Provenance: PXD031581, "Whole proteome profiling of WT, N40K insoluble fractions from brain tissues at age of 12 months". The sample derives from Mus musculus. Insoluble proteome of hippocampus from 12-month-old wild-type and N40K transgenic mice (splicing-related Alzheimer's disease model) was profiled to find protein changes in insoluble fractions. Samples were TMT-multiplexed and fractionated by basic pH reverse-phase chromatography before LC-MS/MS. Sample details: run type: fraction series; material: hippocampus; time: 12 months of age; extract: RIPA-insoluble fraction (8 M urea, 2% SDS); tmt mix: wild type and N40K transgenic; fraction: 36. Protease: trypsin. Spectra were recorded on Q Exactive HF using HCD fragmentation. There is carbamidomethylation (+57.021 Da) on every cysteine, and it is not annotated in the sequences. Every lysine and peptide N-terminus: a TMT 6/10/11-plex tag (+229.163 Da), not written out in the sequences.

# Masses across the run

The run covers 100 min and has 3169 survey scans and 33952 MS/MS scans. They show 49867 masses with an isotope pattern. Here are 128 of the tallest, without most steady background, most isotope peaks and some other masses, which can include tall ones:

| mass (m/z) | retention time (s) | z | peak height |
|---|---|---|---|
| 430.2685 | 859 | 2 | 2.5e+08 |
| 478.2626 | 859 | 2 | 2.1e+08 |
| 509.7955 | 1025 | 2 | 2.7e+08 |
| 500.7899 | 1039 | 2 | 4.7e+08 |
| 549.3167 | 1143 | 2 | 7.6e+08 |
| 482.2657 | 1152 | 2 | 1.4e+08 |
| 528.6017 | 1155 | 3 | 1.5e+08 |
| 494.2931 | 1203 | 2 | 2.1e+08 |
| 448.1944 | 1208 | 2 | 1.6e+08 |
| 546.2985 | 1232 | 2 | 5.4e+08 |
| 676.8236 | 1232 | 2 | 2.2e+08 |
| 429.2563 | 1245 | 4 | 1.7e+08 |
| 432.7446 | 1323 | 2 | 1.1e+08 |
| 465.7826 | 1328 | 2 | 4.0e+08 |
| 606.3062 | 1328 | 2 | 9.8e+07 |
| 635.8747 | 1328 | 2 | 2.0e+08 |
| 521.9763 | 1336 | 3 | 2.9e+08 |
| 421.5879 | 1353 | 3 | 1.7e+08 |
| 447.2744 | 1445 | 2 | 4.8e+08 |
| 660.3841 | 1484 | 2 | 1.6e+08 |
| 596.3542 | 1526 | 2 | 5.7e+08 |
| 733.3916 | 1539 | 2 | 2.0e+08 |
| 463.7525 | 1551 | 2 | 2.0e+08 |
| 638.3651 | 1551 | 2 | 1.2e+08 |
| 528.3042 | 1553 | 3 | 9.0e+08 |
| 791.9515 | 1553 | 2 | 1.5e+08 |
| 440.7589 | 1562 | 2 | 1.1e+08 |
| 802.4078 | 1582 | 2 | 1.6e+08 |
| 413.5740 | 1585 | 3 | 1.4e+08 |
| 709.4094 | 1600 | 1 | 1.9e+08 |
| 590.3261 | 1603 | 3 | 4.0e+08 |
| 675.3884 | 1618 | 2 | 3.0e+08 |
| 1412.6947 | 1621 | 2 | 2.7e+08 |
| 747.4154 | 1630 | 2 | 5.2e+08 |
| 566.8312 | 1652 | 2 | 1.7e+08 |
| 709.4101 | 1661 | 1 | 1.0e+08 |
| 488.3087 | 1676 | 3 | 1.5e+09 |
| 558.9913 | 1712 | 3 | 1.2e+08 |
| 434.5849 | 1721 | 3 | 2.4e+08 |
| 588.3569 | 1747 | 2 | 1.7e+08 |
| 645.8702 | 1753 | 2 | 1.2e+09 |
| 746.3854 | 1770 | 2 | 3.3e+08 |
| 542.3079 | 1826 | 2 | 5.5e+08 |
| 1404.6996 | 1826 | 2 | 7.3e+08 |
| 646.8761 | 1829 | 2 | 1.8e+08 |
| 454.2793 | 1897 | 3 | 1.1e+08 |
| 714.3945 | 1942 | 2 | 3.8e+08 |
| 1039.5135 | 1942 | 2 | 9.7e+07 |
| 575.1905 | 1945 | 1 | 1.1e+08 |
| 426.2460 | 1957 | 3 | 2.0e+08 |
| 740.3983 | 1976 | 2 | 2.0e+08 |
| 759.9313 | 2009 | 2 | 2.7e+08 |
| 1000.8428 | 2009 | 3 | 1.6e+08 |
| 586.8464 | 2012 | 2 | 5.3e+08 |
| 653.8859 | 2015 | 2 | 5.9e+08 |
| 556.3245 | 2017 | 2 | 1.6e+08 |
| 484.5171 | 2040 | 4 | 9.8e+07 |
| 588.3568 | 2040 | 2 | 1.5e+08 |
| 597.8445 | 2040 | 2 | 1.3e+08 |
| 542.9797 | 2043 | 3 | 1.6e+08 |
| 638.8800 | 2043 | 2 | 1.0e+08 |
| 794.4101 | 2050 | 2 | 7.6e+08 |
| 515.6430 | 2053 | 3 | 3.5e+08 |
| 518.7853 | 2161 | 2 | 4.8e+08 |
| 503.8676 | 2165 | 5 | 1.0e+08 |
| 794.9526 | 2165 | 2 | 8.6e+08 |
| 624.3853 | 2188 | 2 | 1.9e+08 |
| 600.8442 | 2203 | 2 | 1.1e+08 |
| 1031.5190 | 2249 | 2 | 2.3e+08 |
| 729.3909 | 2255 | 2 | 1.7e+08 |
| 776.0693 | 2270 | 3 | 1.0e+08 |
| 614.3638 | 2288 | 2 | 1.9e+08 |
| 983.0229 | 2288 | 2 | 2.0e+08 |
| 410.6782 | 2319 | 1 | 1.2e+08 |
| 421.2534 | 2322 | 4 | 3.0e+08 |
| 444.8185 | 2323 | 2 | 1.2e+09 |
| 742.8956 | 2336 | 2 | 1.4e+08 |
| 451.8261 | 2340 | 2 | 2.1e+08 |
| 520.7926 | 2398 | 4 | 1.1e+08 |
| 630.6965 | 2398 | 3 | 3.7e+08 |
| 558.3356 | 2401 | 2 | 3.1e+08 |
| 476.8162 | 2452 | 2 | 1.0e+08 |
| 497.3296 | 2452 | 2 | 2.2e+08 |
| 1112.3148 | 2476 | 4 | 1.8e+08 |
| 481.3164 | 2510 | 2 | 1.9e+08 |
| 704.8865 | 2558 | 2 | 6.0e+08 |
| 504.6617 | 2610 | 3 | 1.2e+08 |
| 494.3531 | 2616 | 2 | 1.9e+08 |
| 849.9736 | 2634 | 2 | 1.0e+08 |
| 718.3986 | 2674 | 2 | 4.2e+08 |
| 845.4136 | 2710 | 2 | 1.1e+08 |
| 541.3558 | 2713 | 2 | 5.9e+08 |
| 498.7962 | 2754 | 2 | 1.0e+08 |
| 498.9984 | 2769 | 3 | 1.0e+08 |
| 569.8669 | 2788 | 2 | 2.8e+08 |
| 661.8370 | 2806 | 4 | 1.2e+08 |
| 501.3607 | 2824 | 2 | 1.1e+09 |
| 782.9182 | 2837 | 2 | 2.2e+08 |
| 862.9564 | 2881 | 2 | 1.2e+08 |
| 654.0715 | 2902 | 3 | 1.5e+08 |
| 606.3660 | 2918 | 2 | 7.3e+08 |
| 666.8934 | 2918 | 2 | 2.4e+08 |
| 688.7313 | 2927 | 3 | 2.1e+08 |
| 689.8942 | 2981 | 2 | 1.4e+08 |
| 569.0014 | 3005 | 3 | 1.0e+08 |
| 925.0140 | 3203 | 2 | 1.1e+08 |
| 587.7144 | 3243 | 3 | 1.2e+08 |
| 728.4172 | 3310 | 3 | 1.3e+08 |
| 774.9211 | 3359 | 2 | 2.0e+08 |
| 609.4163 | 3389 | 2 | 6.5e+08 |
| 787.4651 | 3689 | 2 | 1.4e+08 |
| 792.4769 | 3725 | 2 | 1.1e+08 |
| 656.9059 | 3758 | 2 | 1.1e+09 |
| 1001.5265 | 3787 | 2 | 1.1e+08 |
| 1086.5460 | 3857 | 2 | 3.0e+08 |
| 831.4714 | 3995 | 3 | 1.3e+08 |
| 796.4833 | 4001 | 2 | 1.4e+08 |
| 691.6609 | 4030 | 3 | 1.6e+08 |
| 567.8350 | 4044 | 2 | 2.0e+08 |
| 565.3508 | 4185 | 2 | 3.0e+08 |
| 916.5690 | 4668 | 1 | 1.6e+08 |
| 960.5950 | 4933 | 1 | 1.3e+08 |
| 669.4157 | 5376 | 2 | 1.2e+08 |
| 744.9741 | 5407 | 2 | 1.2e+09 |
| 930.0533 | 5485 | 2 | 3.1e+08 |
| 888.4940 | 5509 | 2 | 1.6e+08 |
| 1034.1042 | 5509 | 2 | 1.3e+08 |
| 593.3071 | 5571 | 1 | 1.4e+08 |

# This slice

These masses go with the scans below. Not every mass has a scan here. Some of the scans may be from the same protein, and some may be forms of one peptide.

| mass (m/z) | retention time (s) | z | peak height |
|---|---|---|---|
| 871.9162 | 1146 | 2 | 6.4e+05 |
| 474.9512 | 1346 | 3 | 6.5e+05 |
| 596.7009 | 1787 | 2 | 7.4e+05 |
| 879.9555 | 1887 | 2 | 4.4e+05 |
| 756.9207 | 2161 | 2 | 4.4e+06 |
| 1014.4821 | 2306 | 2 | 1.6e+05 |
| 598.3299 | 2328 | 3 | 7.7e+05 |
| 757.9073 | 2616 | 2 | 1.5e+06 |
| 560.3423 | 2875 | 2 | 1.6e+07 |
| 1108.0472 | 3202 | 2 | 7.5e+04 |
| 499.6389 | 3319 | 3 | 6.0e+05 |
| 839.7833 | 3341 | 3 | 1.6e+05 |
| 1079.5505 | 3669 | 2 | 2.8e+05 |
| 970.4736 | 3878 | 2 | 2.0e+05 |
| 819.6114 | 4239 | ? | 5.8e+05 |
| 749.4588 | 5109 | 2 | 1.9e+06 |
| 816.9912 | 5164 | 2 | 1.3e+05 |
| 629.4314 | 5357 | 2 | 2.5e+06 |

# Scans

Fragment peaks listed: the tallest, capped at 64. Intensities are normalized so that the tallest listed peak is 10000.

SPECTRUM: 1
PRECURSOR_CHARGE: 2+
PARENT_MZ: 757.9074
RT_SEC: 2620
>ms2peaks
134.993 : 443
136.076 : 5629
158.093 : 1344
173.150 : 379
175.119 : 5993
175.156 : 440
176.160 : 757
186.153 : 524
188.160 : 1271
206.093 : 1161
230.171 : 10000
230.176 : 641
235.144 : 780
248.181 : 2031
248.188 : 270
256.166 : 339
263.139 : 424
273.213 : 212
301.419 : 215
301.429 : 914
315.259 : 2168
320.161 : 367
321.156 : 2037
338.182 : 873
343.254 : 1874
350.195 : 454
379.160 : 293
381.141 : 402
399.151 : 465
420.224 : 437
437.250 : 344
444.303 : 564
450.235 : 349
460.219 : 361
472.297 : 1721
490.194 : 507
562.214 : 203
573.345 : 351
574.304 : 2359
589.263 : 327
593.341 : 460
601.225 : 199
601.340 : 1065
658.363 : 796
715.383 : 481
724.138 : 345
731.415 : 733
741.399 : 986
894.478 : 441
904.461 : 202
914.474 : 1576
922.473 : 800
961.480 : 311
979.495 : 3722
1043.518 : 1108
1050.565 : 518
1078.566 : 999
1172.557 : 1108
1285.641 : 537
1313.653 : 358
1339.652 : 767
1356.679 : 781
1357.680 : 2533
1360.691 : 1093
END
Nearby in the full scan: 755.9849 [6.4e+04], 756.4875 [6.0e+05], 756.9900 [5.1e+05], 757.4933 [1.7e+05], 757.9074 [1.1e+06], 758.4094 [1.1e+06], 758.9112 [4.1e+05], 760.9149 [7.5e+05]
Ion assignments: 136.076 -> imm(Y); 158.093 -> y1-NH3; 175.119 -> y1; 230.171 -> whole tag; 235.144 -> int. VY-CO; 256.166 -> int. GVV; 263.139 -> int. VY; 315.259 -> a1; 320.161 -> int. YGV; 321.156 -> y2-NH3; 338.182 -> y2; 343.254 -> b1; 379.160 -> int. GTYG; 420.224 -> y3-NH3; 437.250 -> y3; 444.303 -> a2; 472.297 -> b2; 573.345 -> a3; 593.341 -> y5; 601.340 -> b3; 658.363 -> b4; 741.399 -> b5-H2O; 894.478 -> a6; 904.461 -> b6-H2O; 914.474 -> y8; 922.473 -> b6; 961.480 -> b7-H2O; 979.495 -> b7; 1043.518 -> y9; 1050.565 -> a8; 1078.566 -> b8; 1172.557 -> y10
Best match: IEEGTYGVVYR (99%)
Protein: Cyclin-dependent kinase 11B (Cdk11b, P24788)

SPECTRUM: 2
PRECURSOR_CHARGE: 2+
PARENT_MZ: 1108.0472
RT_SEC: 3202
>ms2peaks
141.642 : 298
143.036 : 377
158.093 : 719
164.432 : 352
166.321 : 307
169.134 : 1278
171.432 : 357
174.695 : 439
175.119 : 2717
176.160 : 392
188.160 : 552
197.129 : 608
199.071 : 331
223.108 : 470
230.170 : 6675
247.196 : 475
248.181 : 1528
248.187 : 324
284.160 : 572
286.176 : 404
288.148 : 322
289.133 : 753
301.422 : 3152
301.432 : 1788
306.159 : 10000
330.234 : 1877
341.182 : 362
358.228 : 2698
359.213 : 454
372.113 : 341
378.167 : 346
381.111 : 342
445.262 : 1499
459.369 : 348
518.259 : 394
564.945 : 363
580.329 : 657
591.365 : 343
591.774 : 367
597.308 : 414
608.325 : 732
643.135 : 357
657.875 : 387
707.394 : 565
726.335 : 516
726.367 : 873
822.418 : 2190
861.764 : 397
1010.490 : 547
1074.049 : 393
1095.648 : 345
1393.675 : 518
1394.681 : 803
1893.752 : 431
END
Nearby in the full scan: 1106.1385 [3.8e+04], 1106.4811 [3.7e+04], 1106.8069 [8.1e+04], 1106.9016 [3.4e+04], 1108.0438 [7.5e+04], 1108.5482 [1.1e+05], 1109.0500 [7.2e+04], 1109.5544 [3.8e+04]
Ion assignments: 158.093 -> y1-NH3; 169.134 -> int. PV-CO; 175.119 -> y1; 197.129 -> int. PV; 230.170 -> whole tag; 284.160 -> int. SPV; 288.148 -> y2-H2O; 289.133 -> y2-NH3; 306.159 -> y2; 330.234 -> a1; 358.228 -> b1; 378.167 -> int. YVD; 445.262 -> b2; 518.259 -> int. PVSYA; 580.329 -> a3; 608.325 -> b3; 707.394 -> b4; 822.418 -> b5; 1010.490 -> b7; 1393.675 -> y13; 1394.681 -> y13 13C
Best match: QSYVDTSPVAPVSYADMR (90%)
Protein: Insulin receptor substrate 1 (Irs1, P35569)

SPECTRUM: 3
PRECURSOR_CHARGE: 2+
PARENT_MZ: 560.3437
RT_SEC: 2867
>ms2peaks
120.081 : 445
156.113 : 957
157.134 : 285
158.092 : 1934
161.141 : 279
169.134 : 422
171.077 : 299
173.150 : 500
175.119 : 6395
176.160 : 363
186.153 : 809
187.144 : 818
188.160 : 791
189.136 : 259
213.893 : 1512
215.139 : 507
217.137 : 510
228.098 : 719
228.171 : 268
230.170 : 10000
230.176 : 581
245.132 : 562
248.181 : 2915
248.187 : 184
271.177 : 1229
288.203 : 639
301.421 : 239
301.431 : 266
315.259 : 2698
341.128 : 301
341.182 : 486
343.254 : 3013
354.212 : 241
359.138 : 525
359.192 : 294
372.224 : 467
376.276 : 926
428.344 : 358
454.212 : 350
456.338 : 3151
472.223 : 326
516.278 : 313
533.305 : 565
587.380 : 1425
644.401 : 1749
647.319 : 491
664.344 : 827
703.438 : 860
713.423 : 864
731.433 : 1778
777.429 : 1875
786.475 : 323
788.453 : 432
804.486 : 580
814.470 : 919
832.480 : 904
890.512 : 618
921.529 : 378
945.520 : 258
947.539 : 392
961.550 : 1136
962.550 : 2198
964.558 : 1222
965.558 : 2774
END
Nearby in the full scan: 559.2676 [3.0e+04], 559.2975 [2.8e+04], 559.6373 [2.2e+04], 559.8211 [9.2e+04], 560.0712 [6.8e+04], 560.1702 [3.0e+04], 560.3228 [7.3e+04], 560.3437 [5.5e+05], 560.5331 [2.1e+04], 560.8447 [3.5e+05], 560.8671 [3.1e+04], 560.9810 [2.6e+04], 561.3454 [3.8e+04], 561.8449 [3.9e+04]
Ion assignments: 158.092 -> y1-NH3; 175.119 -> y1; 187.144 -> int. TL-CO; 215.139 -> int. TL; 217.137 -> int. LM-CO; 230.170 -> whole tag; 245.132 -> int. LM; 271.177 -> y2-NH3; 288.203 -> y2; 315.259 -> a1; 343.254 -> b1; 359.192 -> int. GSTL; 372.224 -> y3-NH3; 428.344 -> a2; 456.338 -> b2; 516.278 -> y5-NH3; 533.305 -> y5; 587.380 -> b3; 644.401 -> b4; 647.319 -> y6-NH3; 664.344 -> y6; 703.438 -> a5; 713.423 -> b5-H2O; 731.433 -> b5; 777.429 -> y7; 804.486 -> a6; 814.470 -> b6-H2O; 832.480 -> b6
Best match: ILMGSTLR (99%)
Protein: cAMP-dependent protein kinase type I-alpha regulatory subunit (Prkar1a, Q9DBC7) (or a close relative)

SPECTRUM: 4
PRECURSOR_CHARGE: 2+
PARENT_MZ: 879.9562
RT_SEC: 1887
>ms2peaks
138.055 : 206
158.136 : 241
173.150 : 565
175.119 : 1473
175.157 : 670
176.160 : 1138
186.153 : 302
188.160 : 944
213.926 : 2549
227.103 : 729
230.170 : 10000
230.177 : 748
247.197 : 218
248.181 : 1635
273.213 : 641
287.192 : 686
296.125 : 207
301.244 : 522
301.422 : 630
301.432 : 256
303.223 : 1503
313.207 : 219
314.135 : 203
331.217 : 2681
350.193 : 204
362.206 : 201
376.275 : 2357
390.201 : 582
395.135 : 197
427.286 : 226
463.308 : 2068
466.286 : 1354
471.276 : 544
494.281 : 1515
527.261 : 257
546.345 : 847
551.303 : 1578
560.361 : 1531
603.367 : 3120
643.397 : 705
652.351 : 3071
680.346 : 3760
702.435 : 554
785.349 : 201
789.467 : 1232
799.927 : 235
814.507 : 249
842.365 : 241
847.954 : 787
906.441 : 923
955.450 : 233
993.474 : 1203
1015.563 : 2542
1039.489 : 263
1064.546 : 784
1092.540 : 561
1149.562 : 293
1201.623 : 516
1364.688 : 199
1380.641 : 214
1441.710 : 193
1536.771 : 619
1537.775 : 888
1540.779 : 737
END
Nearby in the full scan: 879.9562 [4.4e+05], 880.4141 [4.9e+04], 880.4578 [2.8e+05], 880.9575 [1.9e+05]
Ion assignments: 230.170 -> whole tag; 296.125 -> int. PES-H2O; 303.223 -> a1; 314.135 -> int. PES; 331.217 -> b1; 376.275 -> y1; 463.308 -> y2; 466.286 -> a2; 494.281 -> b2; 546.345 -> y3-CH4SO; 551.303 -> b3; 603.367 -> y4-CH4SO; 652.351 -> a4; 680.346 -> b4; 702.435 -> y5-CH4SO; 789.467 -> y6-CH4SO; 847.954 -> precursor-CH4SO++; 906.441 -> b6; 993.474 -> b7; 1015.563 -> y8-CH4SO; 1064.546 -> a8; 1092.540 -> b8; 1149.562 -> b9; 1201.623 -> y10-CH4SO; 1364.688 -> y11-CH4SO
Best match: TYGEPESVGM[+15.9949]SK (99%)
Protein: Emerin (Emd, O08579)

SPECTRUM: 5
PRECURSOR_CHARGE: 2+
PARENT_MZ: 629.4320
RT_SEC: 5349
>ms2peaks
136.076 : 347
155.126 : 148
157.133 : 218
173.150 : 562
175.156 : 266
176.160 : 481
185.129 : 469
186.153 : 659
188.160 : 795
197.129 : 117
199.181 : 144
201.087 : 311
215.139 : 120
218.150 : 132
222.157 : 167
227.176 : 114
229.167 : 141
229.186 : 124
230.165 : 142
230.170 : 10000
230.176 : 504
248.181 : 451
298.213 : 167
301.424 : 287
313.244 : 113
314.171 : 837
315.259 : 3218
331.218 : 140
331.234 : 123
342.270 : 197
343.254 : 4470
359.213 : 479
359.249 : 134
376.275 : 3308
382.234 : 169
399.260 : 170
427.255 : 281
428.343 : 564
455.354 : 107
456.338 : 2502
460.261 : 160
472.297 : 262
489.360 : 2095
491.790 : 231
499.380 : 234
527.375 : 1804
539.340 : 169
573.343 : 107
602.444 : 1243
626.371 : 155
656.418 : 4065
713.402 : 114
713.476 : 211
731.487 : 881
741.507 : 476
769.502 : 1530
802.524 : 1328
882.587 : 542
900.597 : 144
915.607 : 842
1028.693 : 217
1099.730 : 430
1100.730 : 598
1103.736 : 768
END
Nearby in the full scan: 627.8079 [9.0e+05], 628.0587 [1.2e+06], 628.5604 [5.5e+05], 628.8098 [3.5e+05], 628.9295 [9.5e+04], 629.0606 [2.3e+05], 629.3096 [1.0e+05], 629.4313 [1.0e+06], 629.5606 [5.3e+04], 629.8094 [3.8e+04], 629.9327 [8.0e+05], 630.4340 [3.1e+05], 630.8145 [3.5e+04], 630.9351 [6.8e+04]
Ion assignments: 157.133 -> int. LA-CO; 185.129 -> int. LA; 199.181 -> int. IL-CO; 201.087 -> int. AE; 227.176 -> int. IL; 230.170 -> whole tag; 314.171 -> int. LAE; 315.259 -> a1; 343.254 -> b1; 359.249 -> y1-NH3; 376.275 -> y1; 427.255 -> int. LAEI; 428.343 -> a2; 456.338 -> b2; 489.360 -> y2; 499.380 -> a3; 527.375 -> b3; 602.444 -> y3; 656.418 -> b4; 713.476 -> y4-H2O; 731.487 -> y4; 741.507 -> a5; 769.502 -> b5; 802.524 -> y5; 882.587 -> b6; 915.607 -> y6
Best match: LLAEILK (80%) or LLAELIK (15%)
Protein: Leucine-rich PPR motif-containing protein, mitochondrial (Lrpprc, Q6PB66) (or a close relative)

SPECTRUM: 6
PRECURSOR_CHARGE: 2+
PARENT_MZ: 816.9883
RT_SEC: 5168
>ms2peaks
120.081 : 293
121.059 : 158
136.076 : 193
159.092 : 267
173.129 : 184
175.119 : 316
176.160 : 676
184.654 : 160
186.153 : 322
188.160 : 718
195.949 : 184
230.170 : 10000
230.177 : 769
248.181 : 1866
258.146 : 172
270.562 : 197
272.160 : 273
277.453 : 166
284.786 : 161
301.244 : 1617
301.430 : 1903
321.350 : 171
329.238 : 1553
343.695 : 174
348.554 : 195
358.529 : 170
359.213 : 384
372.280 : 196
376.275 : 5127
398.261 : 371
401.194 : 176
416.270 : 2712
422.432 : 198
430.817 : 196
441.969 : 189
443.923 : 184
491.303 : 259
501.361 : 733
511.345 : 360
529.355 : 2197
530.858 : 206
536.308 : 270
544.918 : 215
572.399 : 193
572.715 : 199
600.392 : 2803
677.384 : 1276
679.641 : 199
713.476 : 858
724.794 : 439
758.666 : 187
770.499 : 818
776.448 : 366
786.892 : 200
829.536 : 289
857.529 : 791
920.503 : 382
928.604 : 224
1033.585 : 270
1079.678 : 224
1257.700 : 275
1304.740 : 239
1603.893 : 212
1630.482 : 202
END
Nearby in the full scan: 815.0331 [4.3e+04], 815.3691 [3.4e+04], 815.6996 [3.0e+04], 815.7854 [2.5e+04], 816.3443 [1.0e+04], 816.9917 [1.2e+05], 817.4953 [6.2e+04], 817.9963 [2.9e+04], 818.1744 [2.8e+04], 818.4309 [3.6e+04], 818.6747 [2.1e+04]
Ion assignments: 159.092 -> imm(W); 230.170 -> whole tag; 258.146 -> int. LGS; 272.160 -> int. SLA; 301.244 -> a1; 329.238 -> b1; 376.275 -> y1; 398.261 -> b2-H2O; 416.270 -> b2; 491.303 -> y2; 501.361 -> a3; 511.345 -> b3-H2O; 529.355 -> b3; 572.399 -> a4; 600.392 -> b4; 677.384 -> y3; 713.476 -> b5; 770.499 -> b6; 776.448 -> y4; 829.536 -> a7; 857.529 -> b7; 920.503 -> y6; 1033.585 -> y7; 1257.700 -> b10; 1304.740 -> y10
Best match: VSLALGSVWDK (99%)
Protein: Glucosidase II alpha-subunit (Q9R1N7)

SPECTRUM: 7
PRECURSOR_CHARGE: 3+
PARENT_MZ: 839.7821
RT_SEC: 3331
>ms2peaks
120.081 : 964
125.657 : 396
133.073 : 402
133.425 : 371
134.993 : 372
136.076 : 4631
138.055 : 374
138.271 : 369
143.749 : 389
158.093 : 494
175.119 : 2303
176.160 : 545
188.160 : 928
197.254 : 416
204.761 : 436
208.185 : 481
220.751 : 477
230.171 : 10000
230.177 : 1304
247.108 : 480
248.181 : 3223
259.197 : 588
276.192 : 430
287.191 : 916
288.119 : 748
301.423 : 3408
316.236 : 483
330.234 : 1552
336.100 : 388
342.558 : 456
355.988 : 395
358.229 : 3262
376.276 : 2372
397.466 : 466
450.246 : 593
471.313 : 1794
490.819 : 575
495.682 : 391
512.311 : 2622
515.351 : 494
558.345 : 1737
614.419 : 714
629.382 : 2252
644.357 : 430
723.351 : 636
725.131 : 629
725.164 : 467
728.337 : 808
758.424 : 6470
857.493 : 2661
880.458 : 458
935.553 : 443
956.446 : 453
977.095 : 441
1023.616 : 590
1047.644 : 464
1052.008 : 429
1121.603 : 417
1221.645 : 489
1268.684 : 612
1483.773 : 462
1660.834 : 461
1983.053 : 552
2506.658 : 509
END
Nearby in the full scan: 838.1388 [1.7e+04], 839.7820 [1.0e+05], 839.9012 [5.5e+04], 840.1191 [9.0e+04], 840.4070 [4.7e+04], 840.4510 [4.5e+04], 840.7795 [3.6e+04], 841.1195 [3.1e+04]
Ion assignments: 136.076 -> imm(Y); 230.171 -> whole tag; 259.197 -> a1; 287.191 -> b1; 288.119 -> int. SAE; 330.234 -> a2; 358.229 -> b2; 376.276 -> y1; 471.313 -> b3; 512.311 -> y7++; 515.351 -> y2-NH3; 558.345 -> b4; 614.419 -> y3-NH3; 629.382 -> b5; 758.424 -> b6; 857.493 -> b7; 880.458 -> y13++; 935.553 -> y6-NH3; 1023.616 -> y7; 1121.603 -> b9; 1660.834 -> y12
Best match: GAISAEVYTEEDAASYVRK (99%)
Protein: cAMP-dependent protein kinase type I-alpha regulatory subunit (Prkar1a, Q9DBC7)

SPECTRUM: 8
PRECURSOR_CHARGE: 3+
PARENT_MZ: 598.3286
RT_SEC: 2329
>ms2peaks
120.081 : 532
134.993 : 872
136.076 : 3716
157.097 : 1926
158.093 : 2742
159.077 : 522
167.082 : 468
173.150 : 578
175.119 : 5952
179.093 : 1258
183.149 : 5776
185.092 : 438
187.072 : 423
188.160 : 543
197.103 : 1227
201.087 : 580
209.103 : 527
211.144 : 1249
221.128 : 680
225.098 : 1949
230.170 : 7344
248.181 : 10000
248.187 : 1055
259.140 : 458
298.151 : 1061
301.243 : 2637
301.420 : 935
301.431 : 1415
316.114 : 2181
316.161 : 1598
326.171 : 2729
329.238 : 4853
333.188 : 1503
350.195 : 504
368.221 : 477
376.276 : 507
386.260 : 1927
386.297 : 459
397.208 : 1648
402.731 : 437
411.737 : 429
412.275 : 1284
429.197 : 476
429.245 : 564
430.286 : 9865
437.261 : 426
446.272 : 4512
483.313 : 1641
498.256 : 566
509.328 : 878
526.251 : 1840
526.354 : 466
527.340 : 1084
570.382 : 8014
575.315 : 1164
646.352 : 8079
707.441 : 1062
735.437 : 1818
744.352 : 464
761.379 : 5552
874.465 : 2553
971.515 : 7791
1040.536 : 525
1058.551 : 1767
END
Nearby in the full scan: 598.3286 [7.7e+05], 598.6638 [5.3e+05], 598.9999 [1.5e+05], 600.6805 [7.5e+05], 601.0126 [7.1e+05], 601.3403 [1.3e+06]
Ion assignments: 157.097 -> int. SP-CO; 158.093 -> y1-NH3; 159.077 -> int. GT; 167.082 -> int. SP-H2O; 175.119 -> y1; 183.149 -> int. PI-CO; 185.092 -> int. SP; 187.072 -> int. DA; 197.103 -> int. HS-CO; 201.087 -> int. AE; 209.103 -> int. AH; 211.144 -> int. PI; 225.098 -> int. HS; 230.170 -> whole tag; 259.140 -> y2-NH3; 301.243 -> a1; 316.114 -> int. DAE; 316.161 -> y3-NH3; 326.171 -> int. PID; 329.238 -> b1; 333.188 -> y3; 368.221 -> b5++; 397.208 -> int. PIDA; 402.731 -> b6-H2O++; 411.737 -> b6++; 412.275 -> b2-H2O; 429.197 -> int. IDAE; 429.245 -> y4-NH3; 430.286 -> b2; 446.272 -> y4; 509.328 -> b3-H2O; 526.251 -> int. PIDAE; 527.340 -> b3; 575.315 -> y5; 646.352 -> y6; 707.441 -> a5; 735.437 -> b5; 744.352 -> y7-NH3; 761.379 -> y7; 874.465 -> y8; 971.515 -> y9; 1040.536 -> y10-H2O; 1058.551 -> y10
Best match: VTPAHSPIDAEIGTR (99%)
Protein: Valine--tRNA ligase, mitochondrial (Vars2, Q3U2A8)

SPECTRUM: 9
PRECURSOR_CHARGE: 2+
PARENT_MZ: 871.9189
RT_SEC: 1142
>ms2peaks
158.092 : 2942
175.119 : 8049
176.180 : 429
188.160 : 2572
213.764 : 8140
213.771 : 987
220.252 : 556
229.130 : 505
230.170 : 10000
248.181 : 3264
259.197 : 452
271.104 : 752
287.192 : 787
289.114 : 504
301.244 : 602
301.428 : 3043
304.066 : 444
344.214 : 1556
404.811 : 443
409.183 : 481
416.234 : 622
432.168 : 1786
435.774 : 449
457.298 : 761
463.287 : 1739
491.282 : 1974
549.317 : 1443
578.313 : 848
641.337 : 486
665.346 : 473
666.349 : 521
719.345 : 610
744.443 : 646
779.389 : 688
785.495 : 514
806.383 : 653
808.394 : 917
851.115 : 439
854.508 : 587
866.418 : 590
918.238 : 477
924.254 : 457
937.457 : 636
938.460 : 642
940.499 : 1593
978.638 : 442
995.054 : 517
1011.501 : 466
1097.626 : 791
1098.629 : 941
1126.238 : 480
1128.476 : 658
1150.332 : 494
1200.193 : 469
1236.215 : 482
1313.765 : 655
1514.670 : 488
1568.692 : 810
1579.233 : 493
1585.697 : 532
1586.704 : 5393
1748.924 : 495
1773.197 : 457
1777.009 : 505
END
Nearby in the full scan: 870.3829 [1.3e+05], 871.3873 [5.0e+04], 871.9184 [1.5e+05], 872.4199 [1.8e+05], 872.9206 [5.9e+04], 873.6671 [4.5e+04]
Ion assignments: 158.092 -> y1-NH3; 175.119 -> y1; 229.130 -> y2-NH3; 230.170 -> whole tag; 259.197 -> a1; 271.104 -> int. SSN-H2O; 287.192 -> b1; 289.114 -> int. SSN; 344.214 -> b2; 463.287 -> a3; 491.282 -> b3; 578.313 -> b4; 665.346 -> b5; 719.345 -> y8; 779.389 -> b6; 806.383 -> y9; 866.418 -> b7; 937.457 -> b8; 938.460 -> b8 13C
Best match: GGFSSNSASGGSGSQAR (99%)

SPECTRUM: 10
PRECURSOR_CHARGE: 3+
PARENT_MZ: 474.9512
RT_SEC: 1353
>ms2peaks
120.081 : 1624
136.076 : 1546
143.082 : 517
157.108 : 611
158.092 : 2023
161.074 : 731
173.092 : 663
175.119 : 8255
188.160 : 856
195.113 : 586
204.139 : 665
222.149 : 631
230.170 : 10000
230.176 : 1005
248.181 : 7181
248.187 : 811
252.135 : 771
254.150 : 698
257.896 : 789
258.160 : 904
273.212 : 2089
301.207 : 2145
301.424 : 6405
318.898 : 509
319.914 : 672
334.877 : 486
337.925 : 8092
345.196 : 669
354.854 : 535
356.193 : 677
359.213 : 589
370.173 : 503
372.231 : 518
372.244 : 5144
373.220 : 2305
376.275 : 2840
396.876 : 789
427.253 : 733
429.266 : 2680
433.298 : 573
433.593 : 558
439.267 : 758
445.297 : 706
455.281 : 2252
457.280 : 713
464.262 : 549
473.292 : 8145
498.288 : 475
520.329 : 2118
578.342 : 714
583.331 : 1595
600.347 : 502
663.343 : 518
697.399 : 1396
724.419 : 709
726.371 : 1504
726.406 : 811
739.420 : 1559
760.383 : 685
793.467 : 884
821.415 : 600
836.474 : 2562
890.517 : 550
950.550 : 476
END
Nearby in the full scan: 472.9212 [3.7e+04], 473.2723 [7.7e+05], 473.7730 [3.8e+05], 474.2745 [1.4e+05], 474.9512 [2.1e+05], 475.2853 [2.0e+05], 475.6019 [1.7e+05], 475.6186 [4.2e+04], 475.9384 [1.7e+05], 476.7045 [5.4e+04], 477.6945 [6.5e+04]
Ion assignments: 157.108 -> y1-H2O; 158.092 -> y1-NH3; 175.119 -> y1; 230.170 -> whole tag; 252.135 -> int. PPG; 254.150 -> int. PGV; 273.212 -> a1; 301.207 -> b1; 356.193 -> y3-NH3; 372.244 -> b2; 373.220 -> y3; 427.253 -> y8++; 445.297 -> a3; 455.281 -> b3-H2O; 473.292 -> b3; 578.342 -> int. PPGVAR; 583.331 -> y5-NH3; 724.419 -> b6; 739.420 -> y7-NH3; 836.474 -> y8-NH3; 950.550 -> y9
Best match: AATPPGVARPTR (99%)
Protein: Voltage-dependent calcium channel beta subunit-associated regulatory protein (Cbarp, Q66L44)

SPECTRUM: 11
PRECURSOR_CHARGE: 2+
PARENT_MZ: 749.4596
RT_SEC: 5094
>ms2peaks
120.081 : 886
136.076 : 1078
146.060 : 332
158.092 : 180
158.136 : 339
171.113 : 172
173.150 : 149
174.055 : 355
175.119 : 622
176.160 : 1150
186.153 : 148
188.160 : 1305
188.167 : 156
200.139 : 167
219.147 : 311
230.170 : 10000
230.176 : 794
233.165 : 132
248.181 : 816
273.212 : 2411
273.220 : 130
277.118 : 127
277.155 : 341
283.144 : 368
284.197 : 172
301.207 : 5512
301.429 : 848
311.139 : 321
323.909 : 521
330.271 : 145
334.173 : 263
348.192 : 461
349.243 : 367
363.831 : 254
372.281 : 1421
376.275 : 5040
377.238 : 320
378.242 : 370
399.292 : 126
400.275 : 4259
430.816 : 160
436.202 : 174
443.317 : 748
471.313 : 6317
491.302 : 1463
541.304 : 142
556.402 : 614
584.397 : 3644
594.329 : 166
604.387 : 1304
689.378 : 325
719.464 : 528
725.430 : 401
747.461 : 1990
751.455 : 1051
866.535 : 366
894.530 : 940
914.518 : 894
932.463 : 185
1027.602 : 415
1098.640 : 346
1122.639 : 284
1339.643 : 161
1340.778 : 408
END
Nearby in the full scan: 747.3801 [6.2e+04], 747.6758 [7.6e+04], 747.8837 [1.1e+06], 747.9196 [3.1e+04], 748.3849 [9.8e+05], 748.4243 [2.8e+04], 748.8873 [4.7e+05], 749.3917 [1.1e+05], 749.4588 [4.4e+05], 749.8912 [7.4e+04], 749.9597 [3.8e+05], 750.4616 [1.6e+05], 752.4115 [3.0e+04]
Ion assignments: 120.081 -> imm(F); 136.076 -> imm(Y); 171.113 -> int. VA; 230.170 -> whole tag; 273.212 -> a1; 277.155 -> int. LY; 283.144 -> int. YF-CO; 284.197 -> int. VAL; 301.207 -> b1; 311.139 -> int. YF; 348.192 -> int. ALY; 372.281 -> a2; 376.275 -> y1; 400.275 -> b2; 443.317 -> a3; 471.313 -> b3; 491.302 -> y2; 541.304 -> y7-NH3++; 556.402 -> a4; 584.397 -> b4; 604.387 -> y3; 719.464 -> a5; 747.461 -> b5; 751.455 -> y4; 866.535 -> a6; 894.530 -> b6; 914.518 -> y5; 1027.602 -> y6; 1098.640 -> y7; 1122.639 -> b8
Best match: AVALYFIDK (99%)
Protein: DNA topoisomerase 1 (Top1, Q04750) (or a close relative)

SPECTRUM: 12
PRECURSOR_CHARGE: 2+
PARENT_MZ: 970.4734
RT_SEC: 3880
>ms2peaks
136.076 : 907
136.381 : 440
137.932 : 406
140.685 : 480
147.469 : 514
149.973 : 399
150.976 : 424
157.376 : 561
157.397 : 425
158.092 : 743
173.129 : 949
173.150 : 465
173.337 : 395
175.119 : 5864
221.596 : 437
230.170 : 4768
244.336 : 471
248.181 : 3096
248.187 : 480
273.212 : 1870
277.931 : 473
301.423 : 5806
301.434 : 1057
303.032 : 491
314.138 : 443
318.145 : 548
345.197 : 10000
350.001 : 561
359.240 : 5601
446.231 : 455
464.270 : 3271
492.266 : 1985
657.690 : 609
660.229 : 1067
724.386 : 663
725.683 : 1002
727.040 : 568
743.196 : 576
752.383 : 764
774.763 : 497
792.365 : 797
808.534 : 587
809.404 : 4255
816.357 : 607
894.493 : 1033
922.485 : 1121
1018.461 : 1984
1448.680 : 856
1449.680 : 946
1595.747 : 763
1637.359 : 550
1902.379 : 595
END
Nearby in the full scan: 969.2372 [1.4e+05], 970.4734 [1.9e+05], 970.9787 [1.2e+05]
Ion assignments: 136.076 -> imm(Y); 158.092 -> y1-NH3; 175.119 -> y1; 230.170 -> whole tag; 318.145 -> int. PYG; 345.197 -> b1; 359.240 -> y3; 464.270 -> a2; 492.266 -> b2; 660.229 -> int. PECGTD; 724.386 -> a4; 752.383 -> b4; 792.365 -> y7; 809.404 -> b5; 894.493 -> a6; 922.485 -> b6; 1018.461 -> y9; 1448.680 -> y13; 1449.680 -> y13 13C; 1595.747 -> y14
Best match: DFPYGIPECGTDALR (99%)
Protein: Valine--tRNA ligase, mitochondrial (Vars2, Q3U2A8)

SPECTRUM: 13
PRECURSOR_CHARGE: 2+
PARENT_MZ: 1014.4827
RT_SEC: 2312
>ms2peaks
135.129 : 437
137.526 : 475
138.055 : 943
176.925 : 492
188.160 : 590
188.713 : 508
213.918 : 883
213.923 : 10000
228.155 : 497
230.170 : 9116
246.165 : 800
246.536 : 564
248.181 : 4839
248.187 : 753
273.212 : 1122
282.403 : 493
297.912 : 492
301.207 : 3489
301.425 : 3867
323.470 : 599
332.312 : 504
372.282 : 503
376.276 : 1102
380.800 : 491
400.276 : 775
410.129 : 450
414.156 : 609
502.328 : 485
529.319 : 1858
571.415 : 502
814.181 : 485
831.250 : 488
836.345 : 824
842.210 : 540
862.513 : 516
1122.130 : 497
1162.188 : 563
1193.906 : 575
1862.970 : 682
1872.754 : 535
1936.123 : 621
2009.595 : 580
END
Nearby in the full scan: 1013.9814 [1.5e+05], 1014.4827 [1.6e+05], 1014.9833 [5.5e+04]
Ion assignments: -
Best match: not identified

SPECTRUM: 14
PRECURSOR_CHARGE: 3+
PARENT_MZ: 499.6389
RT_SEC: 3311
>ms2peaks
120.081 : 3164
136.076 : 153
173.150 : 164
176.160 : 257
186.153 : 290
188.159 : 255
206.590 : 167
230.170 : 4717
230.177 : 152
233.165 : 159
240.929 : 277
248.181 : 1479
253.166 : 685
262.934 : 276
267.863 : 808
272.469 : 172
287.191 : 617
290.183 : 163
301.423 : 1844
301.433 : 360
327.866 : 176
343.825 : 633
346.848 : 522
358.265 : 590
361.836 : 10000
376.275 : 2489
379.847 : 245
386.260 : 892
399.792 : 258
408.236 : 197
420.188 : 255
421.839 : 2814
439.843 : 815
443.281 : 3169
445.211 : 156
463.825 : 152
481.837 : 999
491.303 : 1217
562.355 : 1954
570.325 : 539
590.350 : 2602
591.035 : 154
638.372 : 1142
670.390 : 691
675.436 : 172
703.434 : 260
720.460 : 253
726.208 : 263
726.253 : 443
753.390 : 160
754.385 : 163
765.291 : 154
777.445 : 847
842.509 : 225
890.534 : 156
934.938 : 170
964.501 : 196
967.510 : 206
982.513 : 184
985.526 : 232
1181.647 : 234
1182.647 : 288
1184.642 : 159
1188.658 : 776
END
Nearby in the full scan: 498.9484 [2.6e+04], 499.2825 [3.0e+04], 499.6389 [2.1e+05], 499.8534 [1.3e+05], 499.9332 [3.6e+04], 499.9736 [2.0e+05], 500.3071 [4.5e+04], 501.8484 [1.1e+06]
Ion assignments: 120.081 -> imm(F); 230.170 -> whole tag; 287.191 -> b1; 358.265 -> a2; 376.275 -> y1; 386.260 -> b2; 443.281 -> b3; 491.303 -> y2; 562.355 -> a4; 590.350 -> b4; 638.372 -> y3; 675.436 -> a5; 703.434 -> b5; 777.445 -> y4-NH3; 842.509 -> b6-NH3; 890.534 -> y5-NH3
Best match: GVGFIRFDK (99%)
Protein: ELAV-like protein 4 (Elavl4, Q61701) (or a close relative)

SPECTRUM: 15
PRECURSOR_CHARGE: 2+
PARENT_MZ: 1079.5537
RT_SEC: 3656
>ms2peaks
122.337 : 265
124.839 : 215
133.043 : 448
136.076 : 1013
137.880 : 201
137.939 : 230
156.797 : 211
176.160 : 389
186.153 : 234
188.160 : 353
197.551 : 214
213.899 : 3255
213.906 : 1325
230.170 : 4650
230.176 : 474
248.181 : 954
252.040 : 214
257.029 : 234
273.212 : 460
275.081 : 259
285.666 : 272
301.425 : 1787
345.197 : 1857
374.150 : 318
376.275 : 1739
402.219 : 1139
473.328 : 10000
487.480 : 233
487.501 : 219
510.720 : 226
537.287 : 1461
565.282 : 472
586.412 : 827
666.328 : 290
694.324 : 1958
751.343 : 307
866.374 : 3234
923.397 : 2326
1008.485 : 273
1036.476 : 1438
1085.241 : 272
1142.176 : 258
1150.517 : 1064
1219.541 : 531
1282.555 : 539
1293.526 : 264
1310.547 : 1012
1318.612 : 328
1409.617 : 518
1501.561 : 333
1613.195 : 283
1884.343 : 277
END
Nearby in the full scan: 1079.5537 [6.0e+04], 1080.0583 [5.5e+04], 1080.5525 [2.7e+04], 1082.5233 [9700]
Ion assignments: 133.043 -> imm(C(cam)); 136.076 -> imm(Y); 230.170 -> whole tag; 275.081 -> int. NC; 345.197 -> b1; 374.150 -> int. NCV; 376.275 -> y1; 402.219 -> b2; 473.328 -> y2; 537.287 -> a3; 565.282 -> b3; 586.412 -> y3; 666.328 -> a4; 694.324 -> b4; 751.343 -> b5; 866.374 -> b6; 923.397 -> b7; 1008.485 -> a8; 1036.476 -> b8; 1150.517 -> b9; 1282.555 -> a10; 1293.526 -> b10-NH3; 1310.547 -> b10; 1409.617 -> b11
Best match: DGYEGDGLNCVYIPK (99%)
Protein: Nephronectin (Npnt, Q91V88)

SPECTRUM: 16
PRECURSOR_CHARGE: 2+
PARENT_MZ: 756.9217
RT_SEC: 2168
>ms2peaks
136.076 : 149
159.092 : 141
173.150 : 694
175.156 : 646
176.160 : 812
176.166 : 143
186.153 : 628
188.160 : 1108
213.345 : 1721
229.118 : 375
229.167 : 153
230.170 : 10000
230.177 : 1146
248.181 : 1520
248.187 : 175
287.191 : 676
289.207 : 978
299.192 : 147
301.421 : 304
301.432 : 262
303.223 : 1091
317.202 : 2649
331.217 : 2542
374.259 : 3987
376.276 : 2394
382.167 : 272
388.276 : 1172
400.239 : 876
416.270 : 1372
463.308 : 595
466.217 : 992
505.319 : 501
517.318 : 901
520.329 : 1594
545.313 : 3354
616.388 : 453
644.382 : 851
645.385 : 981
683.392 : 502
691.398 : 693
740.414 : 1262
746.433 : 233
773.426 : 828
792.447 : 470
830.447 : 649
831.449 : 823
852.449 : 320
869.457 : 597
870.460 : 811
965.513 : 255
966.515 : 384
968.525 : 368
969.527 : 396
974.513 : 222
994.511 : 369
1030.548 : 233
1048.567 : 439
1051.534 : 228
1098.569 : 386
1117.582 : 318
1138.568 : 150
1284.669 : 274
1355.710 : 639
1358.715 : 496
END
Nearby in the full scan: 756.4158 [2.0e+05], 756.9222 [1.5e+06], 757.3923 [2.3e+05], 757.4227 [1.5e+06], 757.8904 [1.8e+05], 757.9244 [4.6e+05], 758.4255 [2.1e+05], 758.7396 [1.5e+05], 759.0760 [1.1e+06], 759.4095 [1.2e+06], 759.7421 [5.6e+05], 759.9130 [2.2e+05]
Ion assignments: 136.076 -> imm(Y); 230.170 -> whole tag; 289.207 -> a1; 317.202 -> b1; 376.276 -> y1; 388.276 -> a2; 416.270 -> b2; 463.308 -> y2; 517.318 -> a3; 520.329 -> y3; 545.313 -> b3; 616.388 -> a4; 644.382 -> b4; 683.392 -> y4; 740.414 -> y5; 773.426 -> b5; 830.447 -> b6; 869.457 -> y6; 968.525 -> y7; 969.527 -> y7 13C
Best match: SVEVEGYGSK (99%)
Protein: ATP-dependent RNA helicase DHX30 (Dhx30, Q99PU8)

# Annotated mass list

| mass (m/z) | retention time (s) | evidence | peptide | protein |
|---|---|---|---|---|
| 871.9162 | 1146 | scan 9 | GGFSSNSASGGSGSQAR | - |
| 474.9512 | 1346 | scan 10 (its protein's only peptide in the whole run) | AATPPGVARPTR | Cbarp (rests on one peptide) |
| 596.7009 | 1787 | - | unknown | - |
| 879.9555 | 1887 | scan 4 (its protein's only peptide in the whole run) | TYGEPESVGM[+15.9949]SK | Emd (rests on one peptide) |
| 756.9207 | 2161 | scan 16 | SVEVEGYGSK | Dhx30 |
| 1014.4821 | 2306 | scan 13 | unknown | - |
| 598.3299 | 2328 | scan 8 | VTPAHSPIDAEIGTR | Vars2 |
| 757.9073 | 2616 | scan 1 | IEEGTYGVVYR | Cdk11b |
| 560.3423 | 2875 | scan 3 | ILMGSTLR | Prkar1a (or a close relative) |
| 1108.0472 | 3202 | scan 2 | QSYVDTSPVAPVSYADMR | Irs1 |
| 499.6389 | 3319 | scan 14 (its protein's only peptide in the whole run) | GVGFIRFDK | Elavl4 (or a close relative) (rests on one peptide) |
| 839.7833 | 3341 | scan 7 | GAISAEVYTEEDAASYVRK | Prkar1a |
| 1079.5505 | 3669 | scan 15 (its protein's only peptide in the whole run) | DGYEGDGLNCVYIPK | Npnt (rests on one peptide) |
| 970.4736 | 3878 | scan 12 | DFPYGIPECGTDALR | Vars2 |
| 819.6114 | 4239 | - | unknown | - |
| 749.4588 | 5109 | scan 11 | AVALYFIDK | Top1 (or a close relative) |
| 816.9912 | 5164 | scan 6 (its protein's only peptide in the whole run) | VSLALGSVWDK | Glucosidase II alpha-subunit (Q9R1N7) (rests on one peptide) |
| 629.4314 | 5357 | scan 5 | LLAEILK (I or L uncertain) | Lrpprc (or a close relative) |

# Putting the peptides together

- Scans 3 and 7: 2 peptides of cAMP-dependent protein kinase type I-alpha regulatory subunit (Prkar1a, Q9DBC7). These scans cover residues 98-116 and 234-241 of its 381 residues. 1 of the peptides could also come from a close relative.
- Scans 8 and 12: 2 peptides of Valine--tRNA ligase, mitochondrial (Vars2, Q3U2A8). These scans cover residues 393-407 and 706-720 of its 1060 residues.